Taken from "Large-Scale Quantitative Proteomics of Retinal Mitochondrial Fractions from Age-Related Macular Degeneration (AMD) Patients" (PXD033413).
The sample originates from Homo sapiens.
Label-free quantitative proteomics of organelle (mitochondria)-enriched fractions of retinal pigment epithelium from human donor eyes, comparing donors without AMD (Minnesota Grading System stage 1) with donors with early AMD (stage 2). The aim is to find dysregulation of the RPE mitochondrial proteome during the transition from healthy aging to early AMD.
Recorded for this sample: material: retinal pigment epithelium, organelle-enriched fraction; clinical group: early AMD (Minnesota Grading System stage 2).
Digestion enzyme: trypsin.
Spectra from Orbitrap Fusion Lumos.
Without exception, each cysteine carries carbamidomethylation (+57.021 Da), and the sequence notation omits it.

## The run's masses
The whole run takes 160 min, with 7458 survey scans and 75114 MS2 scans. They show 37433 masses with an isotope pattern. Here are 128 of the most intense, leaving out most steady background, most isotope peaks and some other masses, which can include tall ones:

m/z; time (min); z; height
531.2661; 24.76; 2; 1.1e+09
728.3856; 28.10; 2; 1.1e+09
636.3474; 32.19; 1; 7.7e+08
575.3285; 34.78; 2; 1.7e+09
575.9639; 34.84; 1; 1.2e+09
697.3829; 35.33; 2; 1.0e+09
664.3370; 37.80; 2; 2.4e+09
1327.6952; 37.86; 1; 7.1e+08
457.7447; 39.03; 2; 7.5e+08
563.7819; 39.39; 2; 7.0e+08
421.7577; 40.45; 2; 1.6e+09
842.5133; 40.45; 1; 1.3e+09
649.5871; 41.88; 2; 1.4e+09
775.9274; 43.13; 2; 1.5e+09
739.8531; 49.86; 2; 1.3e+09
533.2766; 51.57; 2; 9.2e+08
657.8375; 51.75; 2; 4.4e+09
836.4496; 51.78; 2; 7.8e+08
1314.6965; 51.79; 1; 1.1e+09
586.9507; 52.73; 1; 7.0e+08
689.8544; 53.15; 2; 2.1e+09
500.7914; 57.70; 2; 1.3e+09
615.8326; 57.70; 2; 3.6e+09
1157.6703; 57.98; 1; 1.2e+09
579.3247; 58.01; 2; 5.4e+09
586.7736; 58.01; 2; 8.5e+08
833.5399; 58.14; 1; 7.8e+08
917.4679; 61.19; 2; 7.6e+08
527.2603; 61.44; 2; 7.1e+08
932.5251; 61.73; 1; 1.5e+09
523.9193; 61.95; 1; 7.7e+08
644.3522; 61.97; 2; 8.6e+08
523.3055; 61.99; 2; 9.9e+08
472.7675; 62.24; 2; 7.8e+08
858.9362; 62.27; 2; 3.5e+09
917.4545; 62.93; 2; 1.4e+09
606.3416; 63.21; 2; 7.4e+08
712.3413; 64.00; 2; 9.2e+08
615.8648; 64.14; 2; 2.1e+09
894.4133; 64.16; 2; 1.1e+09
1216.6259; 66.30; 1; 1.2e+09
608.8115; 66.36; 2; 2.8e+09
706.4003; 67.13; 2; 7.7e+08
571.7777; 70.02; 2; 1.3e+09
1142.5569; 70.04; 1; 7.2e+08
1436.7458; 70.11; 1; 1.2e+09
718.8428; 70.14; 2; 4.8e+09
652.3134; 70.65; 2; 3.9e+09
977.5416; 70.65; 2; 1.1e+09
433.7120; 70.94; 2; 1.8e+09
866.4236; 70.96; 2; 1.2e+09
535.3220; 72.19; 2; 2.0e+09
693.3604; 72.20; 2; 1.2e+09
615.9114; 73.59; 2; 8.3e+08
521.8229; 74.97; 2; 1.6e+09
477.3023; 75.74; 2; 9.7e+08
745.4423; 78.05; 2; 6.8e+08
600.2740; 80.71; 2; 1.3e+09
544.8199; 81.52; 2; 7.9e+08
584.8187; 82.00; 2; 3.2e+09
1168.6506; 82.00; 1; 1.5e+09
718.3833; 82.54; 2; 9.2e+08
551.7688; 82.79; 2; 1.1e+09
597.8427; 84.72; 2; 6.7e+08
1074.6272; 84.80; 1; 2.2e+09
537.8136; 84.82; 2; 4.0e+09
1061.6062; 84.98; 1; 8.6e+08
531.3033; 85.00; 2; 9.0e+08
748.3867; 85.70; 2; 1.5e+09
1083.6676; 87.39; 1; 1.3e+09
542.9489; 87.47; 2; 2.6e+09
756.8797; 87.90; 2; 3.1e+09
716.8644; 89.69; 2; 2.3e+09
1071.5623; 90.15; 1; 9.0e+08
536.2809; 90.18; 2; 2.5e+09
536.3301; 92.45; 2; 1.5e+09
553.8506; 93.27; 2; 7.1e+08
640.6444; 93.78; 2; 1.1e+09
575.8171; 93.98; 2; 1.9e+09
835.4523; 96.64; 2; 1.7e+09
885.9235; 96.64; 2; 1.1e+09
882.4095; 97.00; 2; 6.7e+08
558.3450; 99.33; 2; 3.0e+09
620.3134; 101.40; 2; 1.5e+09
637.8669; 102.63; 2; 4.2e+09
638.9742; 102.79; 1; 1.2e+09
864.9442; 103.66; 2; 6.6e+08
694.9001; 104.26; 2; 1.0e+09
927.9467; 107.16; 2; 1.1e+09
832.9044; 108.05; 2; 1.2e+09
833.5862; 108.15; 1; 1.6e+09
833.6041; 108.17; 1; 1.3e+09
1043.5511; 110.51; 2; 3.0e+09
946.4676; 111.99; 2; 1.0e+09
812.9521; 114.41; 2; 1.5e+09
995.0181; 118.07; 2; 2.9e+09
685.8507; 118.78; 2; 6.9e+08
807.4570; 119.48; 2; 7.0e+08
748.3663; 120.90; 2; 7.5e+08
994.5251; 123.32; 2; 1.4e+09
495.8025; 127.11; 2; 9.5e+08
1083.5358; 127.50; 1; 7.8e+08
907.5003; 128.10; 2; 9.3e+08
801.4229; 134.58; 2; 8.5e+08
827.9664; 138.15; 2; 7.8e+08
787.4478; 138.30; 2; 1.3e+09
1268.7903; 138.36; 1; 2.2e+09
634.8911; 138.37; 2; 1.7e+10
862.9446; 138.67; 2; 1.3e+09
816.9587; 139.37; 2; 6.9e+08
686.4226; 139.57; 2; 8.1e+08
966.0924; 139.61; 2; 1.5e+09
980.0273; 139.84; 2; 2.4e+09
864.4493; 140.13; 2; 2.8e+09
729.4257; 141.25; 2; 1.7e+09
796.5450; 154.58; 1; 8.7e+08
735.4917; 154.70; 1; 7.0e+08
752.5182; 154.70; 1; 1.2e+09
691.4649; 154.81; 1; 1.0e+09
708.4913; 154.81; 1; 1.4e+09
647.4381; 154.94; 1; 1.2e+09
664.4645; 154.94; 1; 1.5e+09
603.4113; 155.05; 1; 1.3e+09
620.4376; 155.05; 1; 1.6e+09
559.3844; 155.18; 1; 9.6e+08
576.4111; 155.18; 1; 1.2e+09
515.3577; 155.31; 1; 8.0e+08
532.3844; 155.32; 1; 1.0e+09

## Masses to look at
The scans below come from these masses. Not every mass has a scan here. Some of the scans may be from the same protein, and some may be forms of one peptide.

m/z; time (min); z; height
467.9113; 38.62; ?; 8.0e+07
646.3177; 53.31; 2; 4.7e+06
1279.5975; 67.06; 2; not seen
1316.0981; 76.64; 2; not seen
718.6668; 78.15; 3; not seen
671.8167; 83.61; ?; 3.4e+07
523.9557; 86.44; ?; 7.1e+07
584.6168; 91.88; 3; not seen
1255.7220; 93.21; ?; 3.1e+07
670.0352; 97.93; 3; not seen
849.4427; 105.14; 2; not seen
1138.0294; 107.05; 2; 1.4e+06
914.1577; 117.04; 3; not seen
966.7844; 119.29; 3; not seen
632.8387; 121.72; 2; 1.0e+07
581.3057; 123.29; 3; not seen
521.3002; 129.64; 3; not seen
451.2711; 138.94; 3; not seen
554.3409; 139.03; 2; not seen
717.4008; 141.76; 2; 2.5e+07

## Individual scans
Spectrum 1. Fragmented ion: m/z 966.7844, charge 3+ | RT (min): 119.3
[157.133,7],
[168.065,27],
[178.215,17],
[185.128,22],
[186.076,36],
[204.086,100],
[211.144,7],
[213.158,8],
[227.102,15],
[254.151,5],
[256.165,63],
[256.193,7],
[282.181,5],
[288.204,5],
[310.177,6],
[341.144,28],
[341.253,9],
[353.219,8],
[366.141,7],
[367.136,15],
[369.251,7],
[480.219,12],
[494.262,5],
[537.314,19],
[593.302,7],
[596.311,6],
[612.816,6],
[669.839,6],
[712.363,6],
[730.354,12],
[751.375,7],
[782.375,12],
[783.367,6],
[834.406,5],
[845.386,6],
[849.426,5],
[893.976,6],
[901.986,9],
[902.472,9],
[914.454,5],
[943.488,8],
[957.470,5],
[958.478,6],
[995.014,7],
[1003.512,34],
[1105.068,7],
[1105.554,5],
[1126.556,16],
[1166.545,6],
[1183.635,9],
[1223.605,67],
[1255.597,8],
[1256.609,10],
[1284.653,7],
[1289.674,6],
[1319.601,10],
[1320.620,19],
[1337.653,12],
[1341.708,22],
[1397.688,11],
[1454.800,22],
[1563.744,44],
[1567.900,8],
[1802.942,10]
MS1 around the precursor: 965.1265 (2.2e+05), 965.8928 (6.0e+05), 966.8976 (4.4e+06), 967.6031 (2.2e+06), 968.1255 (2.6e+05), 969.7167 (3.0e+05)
Assignments: no ion series assigned
Likeliest peptide: unassigned

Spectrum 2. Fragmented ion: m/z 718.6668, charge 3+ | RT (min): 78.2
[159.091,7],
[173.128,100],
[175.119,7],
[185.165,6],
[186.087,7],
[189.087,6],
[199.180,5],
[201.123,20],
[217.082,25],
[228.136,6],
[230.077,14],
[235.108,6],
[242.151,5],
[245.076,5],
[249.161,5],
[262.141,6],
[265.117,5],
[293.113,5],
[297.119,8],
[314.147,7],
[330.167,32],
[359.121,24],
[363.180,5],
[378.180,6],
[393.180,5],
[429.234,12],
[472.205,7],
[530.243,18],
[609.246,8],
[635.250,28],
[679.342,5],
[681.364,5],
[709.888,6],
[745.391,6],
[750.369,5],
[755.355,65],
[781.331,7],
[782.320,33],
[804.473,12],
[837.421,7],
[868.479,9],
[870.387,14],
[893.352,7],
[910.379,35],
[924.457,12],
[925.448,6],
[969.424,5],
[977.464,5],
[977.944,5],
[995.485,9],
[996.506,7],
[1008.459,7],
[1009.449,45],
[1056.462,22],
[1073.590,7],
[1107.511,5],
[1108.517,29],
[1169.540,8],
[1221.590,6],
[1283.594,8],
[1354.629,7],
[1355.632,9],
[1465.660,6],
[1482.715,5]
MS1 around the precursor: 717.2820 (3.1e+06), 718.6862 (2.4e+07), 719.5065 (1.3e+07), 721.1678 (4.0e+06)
Assignments: immonium W 159.091; a2 173.128; b2 201.123; y2 262.141; internal QAN 314.147; internal NDE 359.121; internal PQH 363.180; y6 2+ 378.180; y3 393.180; internal NDEL 472.205; y4 530.243; internal PQHMD 609.246; y6 755.355; y7 870.387; y8 1056.462; y9 1169.540; y10 1283.594; y11 1354.629; y11 isotope 1355.632; y12-NH3 1465.660
Likeliest peptide: TVNDELQANIWDPQHMDK
Est. probability: 0.99
Other contenders: -
Protein: Protein EFR3 homolog B (EFR3B, Q9Y2G0)

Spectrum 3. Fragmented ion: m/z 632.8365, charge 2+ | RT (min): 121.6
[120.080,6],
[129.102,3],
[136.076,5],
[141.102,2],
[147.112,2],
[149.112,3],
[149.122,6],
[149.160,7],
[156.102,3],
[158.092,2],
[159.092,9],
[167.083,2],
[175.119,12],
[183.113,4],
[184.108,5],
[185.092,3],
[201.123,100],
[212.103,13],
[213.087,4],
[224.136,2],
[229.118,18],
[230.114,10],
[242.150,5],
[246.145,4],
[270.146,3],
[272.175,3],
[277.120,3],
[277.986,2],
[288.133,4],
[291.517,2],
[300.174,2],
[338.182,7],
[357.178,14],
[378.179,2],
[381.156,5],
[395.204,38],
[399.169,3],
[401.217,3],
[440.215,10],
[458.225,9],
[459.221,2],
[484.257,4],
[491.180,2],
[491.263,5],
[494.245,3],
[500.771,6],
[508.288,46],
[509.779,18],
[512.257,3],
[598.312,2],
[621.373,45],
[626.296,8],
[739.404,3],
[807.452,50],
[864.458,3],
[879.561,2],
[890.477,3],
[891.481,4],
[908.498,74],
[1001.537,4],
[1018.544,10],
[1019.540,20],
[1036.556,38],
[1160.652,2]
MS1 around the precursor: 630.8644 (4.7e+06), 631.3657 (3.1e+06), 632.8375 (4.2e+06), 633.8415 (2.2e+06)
Assignments: immonium Y 136.076; y1-NH3 158.092; immonium W 159.092; y1 175.119; a2 201.123; internal QT-H2O 212.103; b2 229.118; internal QT 230.114; internal IQ 242.150; internal TW 288.133; y2 338.182; b3 357.178; y3-NH3 378.179; y3 395.204; internal TWI 401.217; b4-H2O 440.215; b4 458.225; y4-NH3 491.263; y4 508.288; y8-H2O 2+ 509.779; y5 621.373; b5-H2O 626.296; y6 807.452; y7-NH3 891.481; y7 908.498; y8-H2O 1018.544; y8-NH3 1019.540; y8 1036.556
Likeliest peptide: DIQTWILGYR
Est. probability: 0.99
Other contenders: -
Protein: Acyl-CoA:lysophosphatidylglycerol acyltransferase 1 (LPGAT1, Q92604)

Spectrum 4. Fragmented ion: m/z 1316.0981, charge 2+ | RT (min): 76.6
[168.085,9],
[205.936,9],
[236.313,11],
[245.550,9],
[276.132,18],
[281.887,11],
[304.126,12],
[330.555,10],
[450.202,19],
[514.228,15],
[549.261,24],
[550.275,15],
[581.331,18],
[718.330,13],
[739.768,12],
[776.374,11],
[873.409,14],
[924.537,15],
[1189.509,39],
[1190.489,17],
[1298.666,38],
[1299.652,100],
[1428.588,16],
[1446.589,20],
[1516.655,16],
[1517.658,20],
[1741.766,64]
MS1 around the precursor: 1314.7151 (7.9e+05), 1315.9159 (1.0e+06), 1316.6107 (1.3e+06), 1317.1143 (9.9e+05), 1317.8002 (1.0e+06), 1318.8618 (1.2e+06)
Assignments: b3-H2O 304.126; b4 450.202; b5 549.261; y5 581.331; b8-NH3 873.409; y11 1189.509; y13-NH3 1428.588; y14 1516.655; y14 isotope 1517.658; y16 1741.766
Likeliest peptide: SSFQVLNNPQAQQGCSCGSSFSIK
Est. probability: 0.90
Other contenders: -
Protein: Iron-sulfur cluster assembly 2 homolog, mitochondrial (ISCA2, Q86U28)

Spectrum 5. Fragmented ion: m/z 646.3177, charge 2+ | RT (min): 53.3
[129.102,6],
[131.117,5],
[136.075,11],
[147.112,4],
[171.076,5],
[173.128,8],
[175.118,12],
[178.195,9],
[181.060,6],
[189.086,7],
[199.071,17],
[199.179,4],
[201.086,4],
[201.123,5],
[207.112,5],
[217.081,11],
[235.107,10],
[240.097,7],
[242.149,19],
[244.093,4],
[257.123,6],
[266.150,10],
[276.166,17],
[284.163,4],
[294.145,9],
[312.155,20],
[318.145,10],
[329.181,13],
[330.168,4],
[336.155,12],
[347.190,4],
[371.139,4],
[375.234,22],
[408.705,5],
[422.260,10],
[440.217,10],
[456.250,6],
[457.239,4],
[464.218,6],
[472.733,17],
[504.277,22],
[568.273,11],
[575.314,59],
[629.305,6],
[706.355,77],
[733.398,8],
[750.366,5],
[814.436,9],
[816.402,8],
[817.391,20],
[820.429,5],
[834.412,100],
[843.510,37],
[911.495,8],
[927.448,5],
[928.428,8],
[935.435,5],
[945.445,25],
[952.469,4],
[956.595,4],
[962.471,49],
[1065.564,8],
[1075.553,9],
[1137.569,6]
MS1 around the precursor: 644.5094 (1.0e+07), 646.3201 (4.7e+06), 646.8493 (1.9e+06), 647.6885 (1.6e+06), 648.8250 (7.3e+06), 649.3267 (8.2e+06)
Assignments: internal SL-CO 173.128; y1 175.118; a2 189.086; b2-H2O 199.071; internal AE 201.086; internal SL 201.123; b2 217.081; internal LQ 242.149; internal QQ 257.123; y2 276.166; b3-H2O 312.155; internal SLQ 329.181; b3 330.168; y3 375.234; y7-H2O 2+ 408.705; b4-H2O 440.217; internal SLQQ 457.239; y8-H2O 2+ 472.733; y4 504.277; b5-H2O 568.273; y5 575.314; y6 706.355; y7-H2O 816.402; y7-NH3 817.391; y7 834.412; y8-NH3 945.445; y8 962.471; y9 1075.553
Likeliest peptide: ESLQQMAEVTR
Est. probability: 0.99
Other contenders: -
Protein: Glucosidase 2 subunit beta (PRKCSH, P14314)

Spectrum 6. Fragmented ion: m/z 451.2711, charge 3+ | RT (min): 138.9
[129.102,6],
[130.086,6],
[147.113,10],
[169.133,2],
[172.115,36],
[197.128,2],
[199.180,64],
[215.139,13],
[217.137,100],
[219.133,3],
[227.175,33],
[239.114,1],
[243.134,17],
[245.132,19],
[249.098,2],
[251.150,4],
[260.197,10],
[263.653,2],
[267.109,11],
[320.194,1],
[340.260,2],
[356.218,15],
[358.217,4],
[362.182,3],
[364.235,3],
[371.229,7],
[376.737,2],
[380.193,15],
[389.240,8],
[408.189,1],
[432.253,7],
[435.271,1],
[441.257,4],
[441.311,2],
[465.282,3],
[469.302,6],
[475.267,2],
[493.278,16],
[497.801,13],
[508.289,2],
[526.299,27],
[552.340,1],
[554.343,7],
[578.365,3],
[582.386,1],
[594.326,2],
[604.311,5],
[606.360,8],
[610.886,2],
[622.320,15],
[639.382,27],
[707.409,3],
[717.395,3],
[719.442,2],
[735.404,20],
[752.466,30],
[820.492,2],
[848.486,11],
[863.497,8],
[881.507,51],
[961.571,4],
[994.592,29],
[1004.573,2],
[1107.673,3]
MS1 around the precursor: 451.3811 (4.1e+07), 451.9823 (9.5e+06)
Assignments: y1-H2O 129.102; y1-NH3 130.086; y1 147.113; internal LL-CO 199.180; internal LE-CO 215.139; a2 217.137; internal LL 227.175; internal HE-CO 239.114; internal LE 243.134; b2 245.132; internal HE-H2O 249.098; internal LH 251.150; y2 260.197; y4 2+ 263.653; internal HE 267.109; y5 2+ 320.194; internal LLL 340.260; internal LLE 356.218; b3 358.217; internal LHE-H2O 362.182; internal ILH 364.235; y3-H2O 371.229; y6 2+ 376.737; internal LHE 380.193; y3 389.240; y7-H2O 2+ 432.253; y7 2+ 441.257; internal LLLE 469.302; internal EILH 493.278; y8 2+ 497.801; y4-H2O 508.289; y4 526.299; y9 2+ 554.343; y10 2+ 610.886; y5 639.382; y6 752.466; y7-H2O 863.497; y7 881.507; y8 994.592; y9 1107.673
Likeliest peptide: MLLLEILHEIK
Est. probability: 0.99
Other contenders: -
Protein: ERO1-like protein alpha (ERO1A, Q96HE7)

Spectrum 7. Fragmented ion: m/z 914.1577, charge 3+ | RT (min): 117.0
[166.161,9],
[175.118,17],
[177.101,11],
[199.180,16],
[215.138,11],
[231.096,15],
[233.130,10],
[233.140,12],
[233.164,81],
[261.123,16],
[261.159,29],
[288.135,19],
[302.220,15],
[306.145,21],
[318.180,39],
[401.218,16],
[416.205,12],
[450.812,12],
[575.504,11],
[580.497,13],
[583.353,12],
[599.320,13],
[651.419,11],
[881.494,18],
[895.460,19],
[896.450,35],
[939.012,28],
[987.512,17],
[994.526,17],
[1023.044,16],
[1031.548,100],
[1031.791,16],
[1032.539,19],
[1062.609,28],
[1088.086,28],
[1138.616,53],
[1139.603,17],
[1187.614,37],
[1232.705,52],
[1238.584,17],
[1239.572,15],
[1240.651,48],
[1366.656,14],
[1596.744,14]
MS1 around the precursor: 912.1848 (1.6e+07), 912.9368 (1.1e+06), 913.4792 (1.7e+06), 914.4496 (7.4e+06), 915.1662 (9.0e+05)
Assignments: internal TL 215.138; a2 233.164; b2 261.159; internal GFT-H2O 288.135; internal GFT 306.145; b3 318.180; y5 599.320; y16 2+ 881.494; y17 2+ 939.012; y18-NH3 2+ 994.526; y19-NH3 2+ 1023.044; y19 2+ 1031.548; y9 1062.609; y20 2+ 1088.086; y21 2+ 1138.616; y11 1232.705; y23 2+ 1240.651
Likeliest peptide: FIGFTLGQDTDTLVGLPRPIHESVK
Est. probability: 0.90
Other contenders: -
Protein: Striatin-interacting protein 2 (STRIP2, Q9ULQ0)

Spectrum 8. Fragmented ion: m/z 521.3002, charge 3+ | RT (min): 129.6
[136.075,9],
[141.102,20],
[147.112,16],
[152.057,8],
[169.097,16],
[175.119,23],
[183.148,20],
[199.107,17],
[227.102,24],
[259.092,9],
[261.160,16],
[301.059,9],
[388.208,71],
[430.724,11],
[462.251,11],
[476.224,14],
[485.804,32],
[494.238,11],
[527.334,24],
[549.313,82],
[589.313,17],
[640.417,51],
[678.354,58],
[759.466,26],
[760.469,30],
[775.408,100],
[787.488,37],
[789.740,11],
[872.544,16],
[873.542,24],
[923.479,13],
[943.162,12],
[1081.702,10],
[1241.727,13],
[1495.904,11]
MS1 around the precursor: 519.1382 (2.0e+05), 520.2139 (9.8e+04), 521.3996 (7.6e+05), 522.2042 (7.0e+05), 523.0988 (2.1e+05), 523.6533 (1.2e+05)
Assignments: y1 175.119; internal PE-CO 199.107; internal PE 227.102; internal LF 261.160; y7 2+ 388.208; b4 527.334; y5 549.313; b5 640.417; y6 678.354; y7 775.408; b6 787.488
Likeliest peptide: KWIVLFPEGGFLR
Est. probability: 0.99
Other contenders: -
Protein: Acyl-CoA:lysophosphatidylglycerol acyltransferase 1 (LPGAT1, Q92604)

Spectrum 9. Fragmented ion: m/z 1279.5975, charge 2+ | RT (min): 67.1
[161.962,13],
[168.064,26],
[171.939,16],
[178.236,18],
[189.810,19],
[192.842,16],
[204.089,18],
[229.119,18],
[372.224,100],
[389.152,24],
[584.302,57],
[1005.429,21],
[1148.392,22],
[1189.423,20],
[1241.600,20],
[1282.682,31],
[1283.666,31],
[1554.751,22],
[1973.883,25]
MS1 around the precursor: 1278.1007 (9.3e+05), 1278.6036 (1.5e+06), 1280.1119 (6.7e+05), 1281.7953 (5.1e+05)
Assignments: b2 229.119; b5 584.302; y16 1973.883
Likeliest peptide: VEVQQPMIRYMQKMGMTEDDK with an M+1 precursor
Est. probability: 0.60
Other contenders: -
Protein: Guanine nucleotide exchange factor VAV2 (VAV2, P52735), if the peptide is right

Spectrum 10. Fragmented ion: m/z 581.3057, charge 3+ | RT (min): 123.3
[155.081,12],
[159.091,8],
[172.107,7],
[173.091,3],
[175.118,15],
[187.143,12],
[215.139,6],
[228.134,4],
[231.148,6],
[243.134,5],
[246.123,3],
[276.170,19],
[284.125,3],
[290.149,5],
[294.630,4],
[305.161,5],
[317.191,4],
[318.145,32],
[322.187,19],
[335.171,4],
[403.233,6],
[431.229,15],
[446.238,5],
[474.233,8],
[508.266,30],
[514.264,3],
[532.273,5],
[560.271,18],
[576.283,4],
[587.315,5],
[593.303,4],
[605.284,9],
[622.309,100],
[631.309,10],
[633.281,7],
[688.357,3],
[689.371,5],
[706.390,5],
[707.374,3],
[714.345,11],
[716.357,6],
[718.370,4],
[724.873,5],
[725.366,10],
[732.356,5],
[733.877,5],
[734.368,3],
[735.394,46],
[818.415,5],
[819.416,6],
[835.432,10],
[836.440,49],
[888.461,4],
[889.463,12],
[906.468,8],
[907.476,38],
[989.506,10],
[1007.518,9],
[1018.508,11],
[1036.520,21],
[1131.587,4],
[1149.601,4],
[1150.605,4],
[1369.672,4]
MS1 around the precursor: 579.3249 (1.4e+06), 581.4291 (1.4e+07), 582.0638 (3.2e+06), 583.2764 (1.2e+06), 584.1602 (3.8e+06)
Assignments: internal PG 155.081; immonium W 159.091; internal AT 173.091; y1 175.118; internal TL-CO 187.143; internal TL 215.139; internal LN 228.134; internal LE 243.134; y3-NH3 2+ 246.123; b2 276.170; y2-NH3 305.161; internal PGY 318.145; y2 322.187; internal PGYL 431.229; internal KPGY 446.238; y3 508.266; internal PGYLE 560.271; b5-NH3 576.283; b5 593.303; y4-NH3 605.284; y4 622.309; internal PGYLEA 631.309; b6-NH3 689.371; b6 706.390; y5-NH3 718.370; y12-H2O 2+ 724.873; y12-NH3 2+ 725.366; y12 2+ 733.877; y5 735.394; y6-NH3 819.416; b7 835.432; y6 836.440; b8-H2O 888.461; b8 906.468; y7 907.476; b9-H2O 989.506; b9 1007.518; y8-H2O 1018.508; y8 1036.520; y9-H2O 1131.587; y9 1149.601; y9 isotope 1150.605
Likeliest peptide: FKPGYLEATLNWFR
Est. probability: 0.99
Other contenders: -
Protein: Inorganic pyrophosphatase 2, mitochondrial (PPA2, Q9H2U2)

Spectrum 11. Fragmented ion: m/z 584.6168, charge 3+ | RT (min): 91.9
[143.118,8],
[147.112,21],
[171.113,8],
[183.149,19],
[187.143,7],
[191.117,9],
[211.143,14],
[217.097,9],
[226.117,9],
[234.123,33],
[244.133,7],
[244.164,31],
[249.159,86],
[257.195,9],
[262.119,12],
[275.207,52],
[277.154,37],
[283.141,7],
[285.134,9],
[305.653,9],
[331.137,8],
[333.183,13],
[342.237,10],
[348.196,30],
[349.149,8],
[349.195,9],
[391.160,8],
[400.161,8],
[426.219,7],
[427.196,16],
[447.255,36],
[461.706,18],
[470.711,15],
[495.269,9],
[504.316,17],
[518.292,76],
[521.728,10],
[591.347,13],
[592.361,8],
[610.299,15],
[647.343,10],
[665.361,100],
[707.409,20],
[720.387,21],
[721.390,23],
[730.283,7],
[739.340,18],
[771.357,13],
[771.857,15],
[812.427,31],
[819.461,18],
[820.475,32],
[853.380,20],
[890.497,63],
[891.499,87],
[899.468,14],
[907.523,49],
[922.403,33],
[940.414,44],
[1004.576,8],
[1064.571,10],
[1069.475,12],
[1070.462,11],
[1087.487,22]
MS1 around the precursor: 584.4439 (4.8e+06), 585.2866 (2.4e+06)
Assignments: y1 147.112; a2 183.149; b2 211.143; y2-H2O 257.195; y2 275.207; internal HF 285.134; b5 2+ 305.653; internal NSF-H2O 331.137; y6 2+ 333.183; internal NSF 349.149; internal FAGD 391.160; internal HFD 400.161; b7 2+ 427.196; y4 447.255; b8-H2O 2+ 461.706; b8 2+ 470.711; b4 495.269; y5 518.292; b5 610.299; y6-H2O 647.343; y6 665.361; b6 739.340; y13 2+ 771.357; y13 2+ isotope 771.857; y7 812.427; b7 853.380; y8 899.468; b8-H2O 922.403; b8 940.414; b9-H2O 1069.475; b9-NH3 1070.462; b9 1087.487
Likeliest peptide: PLHFDENSFFAGDKK
Est. probability: 0.99
Other contenders: -
Protein: ERO1-like protein alpha (ERO1A, Q96HE7)

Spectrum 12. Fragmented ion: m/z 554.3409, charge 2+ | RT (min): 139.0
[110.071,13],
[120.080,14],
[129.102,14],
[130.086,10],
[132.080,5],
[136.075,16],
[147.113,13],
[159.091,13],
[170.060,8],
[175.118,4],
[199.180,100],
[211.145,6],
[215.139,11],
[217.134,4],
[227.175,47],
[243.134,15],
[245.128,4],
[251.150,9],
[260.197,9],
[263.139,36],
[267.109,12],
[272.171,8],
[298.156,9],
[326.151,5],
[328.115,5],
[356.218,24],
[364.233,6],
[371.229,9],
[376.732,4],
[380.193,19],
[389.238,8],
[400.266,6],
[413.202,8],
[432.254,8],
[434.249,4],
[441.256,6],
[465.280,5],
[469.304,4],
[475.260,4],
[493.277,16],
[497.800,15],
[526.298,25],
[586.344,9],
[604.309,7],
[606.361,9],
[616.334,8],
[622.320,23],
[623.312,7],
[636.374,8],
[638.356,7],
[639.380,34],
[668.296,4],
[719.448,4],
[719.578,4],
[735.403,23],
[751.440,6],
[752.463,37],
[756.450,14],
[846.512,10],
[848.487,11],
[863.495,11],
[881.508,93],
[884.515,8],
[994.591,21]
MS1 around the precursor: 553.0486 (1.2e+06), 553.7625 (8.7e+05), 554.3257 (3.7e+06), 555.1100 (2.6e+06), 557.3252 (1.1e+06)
Compared with scan 6, this peptide measures about 244.12 Da lighter. Recurring here: scan 6's y4, y5, y6, y6 2+, y7, y7 2+, y8 and y8 2+.
Assignments: immonium H 110.071; y1-H2O 129.102; y1-NH3 130.086; y1 147.113; a2 199.180; internal LE-CO 215.139; b2 227.175; internal LE 243.134; internal LH 251.150; y2 260.197; internal HE 267.109; b3 356.218; internal ILH 364.233; y3-H2O 371.229; y6 2+ 376.732; internal LHE 380.193; y3 389.238; y7-H2O 2+ 432.254; y7 2+ 441.256; b4 469.304; internal EILH 493.277; y8 2+ 497.800; y4 526.298; y5 639.380; b6 719.448; y6 752.463; b7 848.487; y7-H2O 863.495; y7 881.508; y8 994.591
Likeliest peptide: LLEILHEIK
Est. probability: 0.99
Other contenders: -
Protein: ERO1-like protein alpha (ERO1A, Q96HE7)

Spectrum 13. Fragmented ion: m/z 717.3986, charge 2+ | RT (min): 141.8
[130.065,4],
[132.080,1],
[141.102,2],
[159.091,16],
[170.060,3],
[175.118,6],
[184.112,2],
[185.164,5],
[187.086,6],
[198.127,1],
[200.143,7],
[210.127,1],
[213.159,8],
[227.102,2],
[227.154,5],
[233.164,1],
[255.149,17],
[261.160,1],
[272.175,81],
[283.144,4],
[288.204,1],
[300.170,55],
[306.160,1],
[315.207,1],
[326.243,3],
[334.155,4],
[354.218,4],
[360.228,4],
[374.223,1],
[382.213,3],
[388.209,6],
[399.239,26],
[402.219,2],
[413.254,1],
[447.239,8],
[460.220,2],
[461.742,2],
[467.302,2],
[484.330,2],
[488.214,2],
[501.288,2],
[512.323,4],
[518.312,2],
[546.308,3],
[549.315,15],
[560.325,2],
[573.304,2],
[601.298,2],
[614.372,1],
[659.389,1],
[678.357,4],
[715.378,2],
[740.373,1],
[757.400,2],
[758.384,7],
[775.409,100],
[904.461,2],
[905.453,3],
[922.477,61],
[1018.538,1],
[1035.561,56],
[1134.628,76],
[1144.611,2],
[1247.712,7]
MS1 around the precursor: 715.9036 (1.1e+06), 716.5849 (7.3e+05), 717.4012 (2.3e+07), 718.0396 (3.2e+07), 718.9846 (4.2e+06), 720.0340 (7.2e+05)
Against scan 8, the neutral mass is about 128.10 Da lighter. Recurring here: scan 8's y1, y5, y6, y7 and y7 2+. Shifted by that mass: that scan's b4 to 399.239 (b3 here), b5 to 512.323 (b4 here), b6 to 659.389 (b5 here).
Assignments: immonium W 159.091; y1 175.118; internal IV-CO 185.164; internal IV 213.159; internal PE 227.102; internal LF-CO 233.164; internal LF 261.160; a2 272.175; y2 288.204; b2 300.170; internal IVL 326.243; internal VLF 360.228; y7 2+ 388.209; b3 399.239; y8 2+ 461.742; a4 484.330; internal PEGGF 488.214; b4 512.323; y5 549.315; internal PEGGFL 601.298; b5 659.389; y6 678.357; y7-H2O 757.400; y7-NH3 758.384; y7 775.409; y8-H2O 904.461; y8-NH3 905.453; y8 922.477; y9-NH3 1018.538; y9 1035.561; y10 1134.628; y11 1247.712
Likeliest peptide: WIVLFPEGGFLR
Est. probability: 0.99
Other contenders: -
Protein: Acyl-CoA:lysophosphatidylglycerol acyltransferase 1 (LPGAT1, Q92604)

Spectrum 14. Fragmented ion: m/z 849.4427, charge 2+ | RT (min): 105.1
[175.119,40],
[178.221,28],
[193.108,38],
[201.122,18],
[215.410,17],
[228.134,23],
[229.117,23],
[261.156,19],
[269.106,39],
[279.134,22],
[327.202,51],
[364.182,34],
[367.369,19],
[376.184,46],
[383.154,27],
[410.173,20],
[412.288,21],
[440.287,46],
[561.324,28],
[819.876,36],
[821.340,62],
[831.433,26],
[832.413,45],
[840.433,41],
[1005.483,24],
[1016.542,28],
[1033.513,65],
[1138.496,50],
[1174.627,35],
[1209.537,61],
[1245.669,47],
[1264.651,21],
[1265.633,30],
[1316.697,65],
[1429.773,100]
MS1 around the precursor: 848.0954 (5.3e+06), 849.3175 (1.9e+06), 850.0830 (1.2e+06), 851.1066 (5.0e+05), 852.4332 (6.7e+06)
Assignments: y1 175.119; b2 269.106; b3-H2O 364.182; y4 561.324; precursor-H2O 2+ 840.433; y9 1016.542; y11 1174.627; y12 1245.669; y13 1316.697; y14 1429.773
Likeliest peptide: HMLAASAGEVVACLIR
Est. probability: 0.90
Other contenders: -
Protein: Mitochondrial S-adenosylmethionine carrier protein (SLC25A26, Q70HW3)

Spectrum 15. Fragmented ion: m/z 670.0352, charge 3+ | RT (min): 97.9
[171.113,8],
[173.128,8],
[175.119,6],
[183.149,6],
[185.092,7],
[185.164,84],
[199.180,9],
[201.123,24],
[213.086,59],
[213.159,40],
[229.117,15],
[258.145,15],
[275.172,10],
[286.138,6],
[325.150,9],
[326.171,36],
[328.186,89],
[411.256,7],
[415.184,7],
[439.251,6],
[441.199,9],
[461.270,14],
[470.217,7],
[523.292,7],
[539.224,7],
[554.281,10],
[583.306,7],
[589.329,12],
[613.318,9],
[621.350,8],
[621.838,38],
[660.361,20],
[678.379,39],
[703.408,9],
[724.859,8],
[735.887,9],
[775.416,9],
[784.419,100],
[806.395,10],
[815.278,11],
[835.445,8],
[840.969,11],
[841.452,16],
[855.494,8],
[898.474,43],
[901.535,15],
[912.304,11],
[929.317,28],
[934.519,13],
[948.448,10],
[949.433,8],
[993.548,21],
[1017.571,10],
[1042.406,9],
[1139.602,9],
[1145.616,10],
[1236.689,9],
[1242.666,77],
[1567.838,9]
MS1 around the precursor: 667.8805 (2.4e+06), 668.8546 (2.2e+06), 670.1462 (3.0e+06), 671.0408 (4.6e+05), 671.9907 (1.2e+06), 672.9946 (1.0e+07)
Assignments: internal PD-CO 185.092; a2 185.164; internal LD-CO 201.123; internal PD 213.086; b2 213.159; internal LD 229.117; y2-NH3 258.145; y2 275.172; internal DLP 326.171; b3 328.186; internal LDLP 439.251; internal DLPD 441.199; y4 461.270; internal PEDKL 583.306; y5 589.329; y11-NH3 2+ 613.318; y11 2+ 621.838; y6 660.361; y12 2+ 678.379; y13 2+ 735.887; y14-H2O 2+ 775.416; y14 2+ 784.419; y15 2+ 840.969; y16 2+ 898.474; y8 901.535; y10 1145.616; y11 1242.666; y14 1567.838
Likeliest peptide: VLDLPDLPEDKLAQSVQK
Est. probability: 0.99
Other contenders: -
Protein: Hypoxia up-regulated protein 1 (HYOU1, Q9Y4L1)

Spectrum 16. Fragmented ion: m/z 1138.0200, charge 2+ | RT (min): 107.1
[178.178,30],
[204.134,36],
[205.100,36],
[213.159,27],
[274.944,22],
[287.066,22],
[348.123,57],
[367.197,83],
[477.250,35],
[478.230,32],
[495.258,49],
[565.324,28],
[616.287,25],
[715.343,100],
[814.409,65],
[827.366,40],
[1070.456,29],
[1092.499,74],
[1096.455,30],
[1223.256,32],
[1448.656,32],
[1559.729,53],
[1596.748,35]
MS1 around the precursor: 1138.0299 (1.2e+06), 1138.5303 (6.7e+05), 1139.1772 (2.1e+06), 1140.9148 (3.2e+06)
Assignments: y2 204.134; a2 205.100; b3 348.123; y3 367.197; y4-NH3 478.230; y4 495.258; y6 715.343; y7 814.409; b7 827.366; b9 1070.456; y9 1092.499; y12 1448.656
Likeliest peptide: TMDFGKFDQIYDVGYQYGK
Est. probability: 0.99
Other contenders: -
Protein: Patatin-like phospholipase domain-containing protein 6 (PNPLA6, Q8IY17)

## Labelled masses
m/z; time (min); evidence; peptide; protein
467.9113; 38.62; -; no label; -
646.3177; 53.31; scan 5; ESLQQMAEVTR; PRKCSH
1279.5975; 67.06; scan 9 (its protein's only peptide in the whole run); VEVQQPMIRYMQKMGMTEDDK with an M+1 precursor (uncertain); VAV2, if the peptide is right (rests on one peptide)
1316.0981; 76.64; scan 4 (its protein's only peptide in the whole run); SSFQVLNNPQAQQGCSCGSSFSIK; ISCA2 (rests on one peptide)
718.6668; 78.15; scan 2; TVNDELQANIWDPQHMDK; EFR3B
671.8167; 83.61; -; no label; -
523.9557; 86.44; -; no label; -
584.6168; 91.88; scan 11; PLHFDENSFFAGDKK; ERO1A
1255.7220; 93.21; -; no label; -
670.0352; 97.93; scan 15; VLDLPDLPEDKLAQSVQK; HYOU1
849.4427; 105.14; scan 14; HMLAASAGEVVACLIR; SLC25A26
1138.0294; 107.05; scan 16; TMDFGKFDQIYDVGYQYGK; PNPLA6
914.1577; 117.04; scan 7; FIGFTLGQDTDTLVGLPRPIHESVK; STRIP2
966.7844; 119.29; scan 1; no label; -
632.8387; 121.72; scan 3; DIQTWILGYR; LPGAT1
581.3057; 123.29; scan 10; FKPGYLEATLNWFR; PPA2
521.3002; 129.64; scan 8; KWIVLFPEGGFLR; LPGAT1
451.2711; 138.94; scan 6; MLLLEILHEIK; ERO1A
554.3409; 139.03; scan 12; LLEILHEIK; ERO1A
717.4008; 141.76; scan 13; WIVLFPEGGFLR; LPGAT1

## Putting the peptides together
- Scans 3, 8 and 13: 3 peptides of Acyl-CoA:lysophosphatidylglycerol acyltransferase 1 (LPGAT1, Q92604). These scans cover residues 177-189 and 266-275 of its 370 residues.
- Scans 6, 11 and 12: 3 peptides of ERO1-like protein alpha (ERO1A, Q96HE7). These scans cover residues 342-352 and 355-369 of its 468 residues.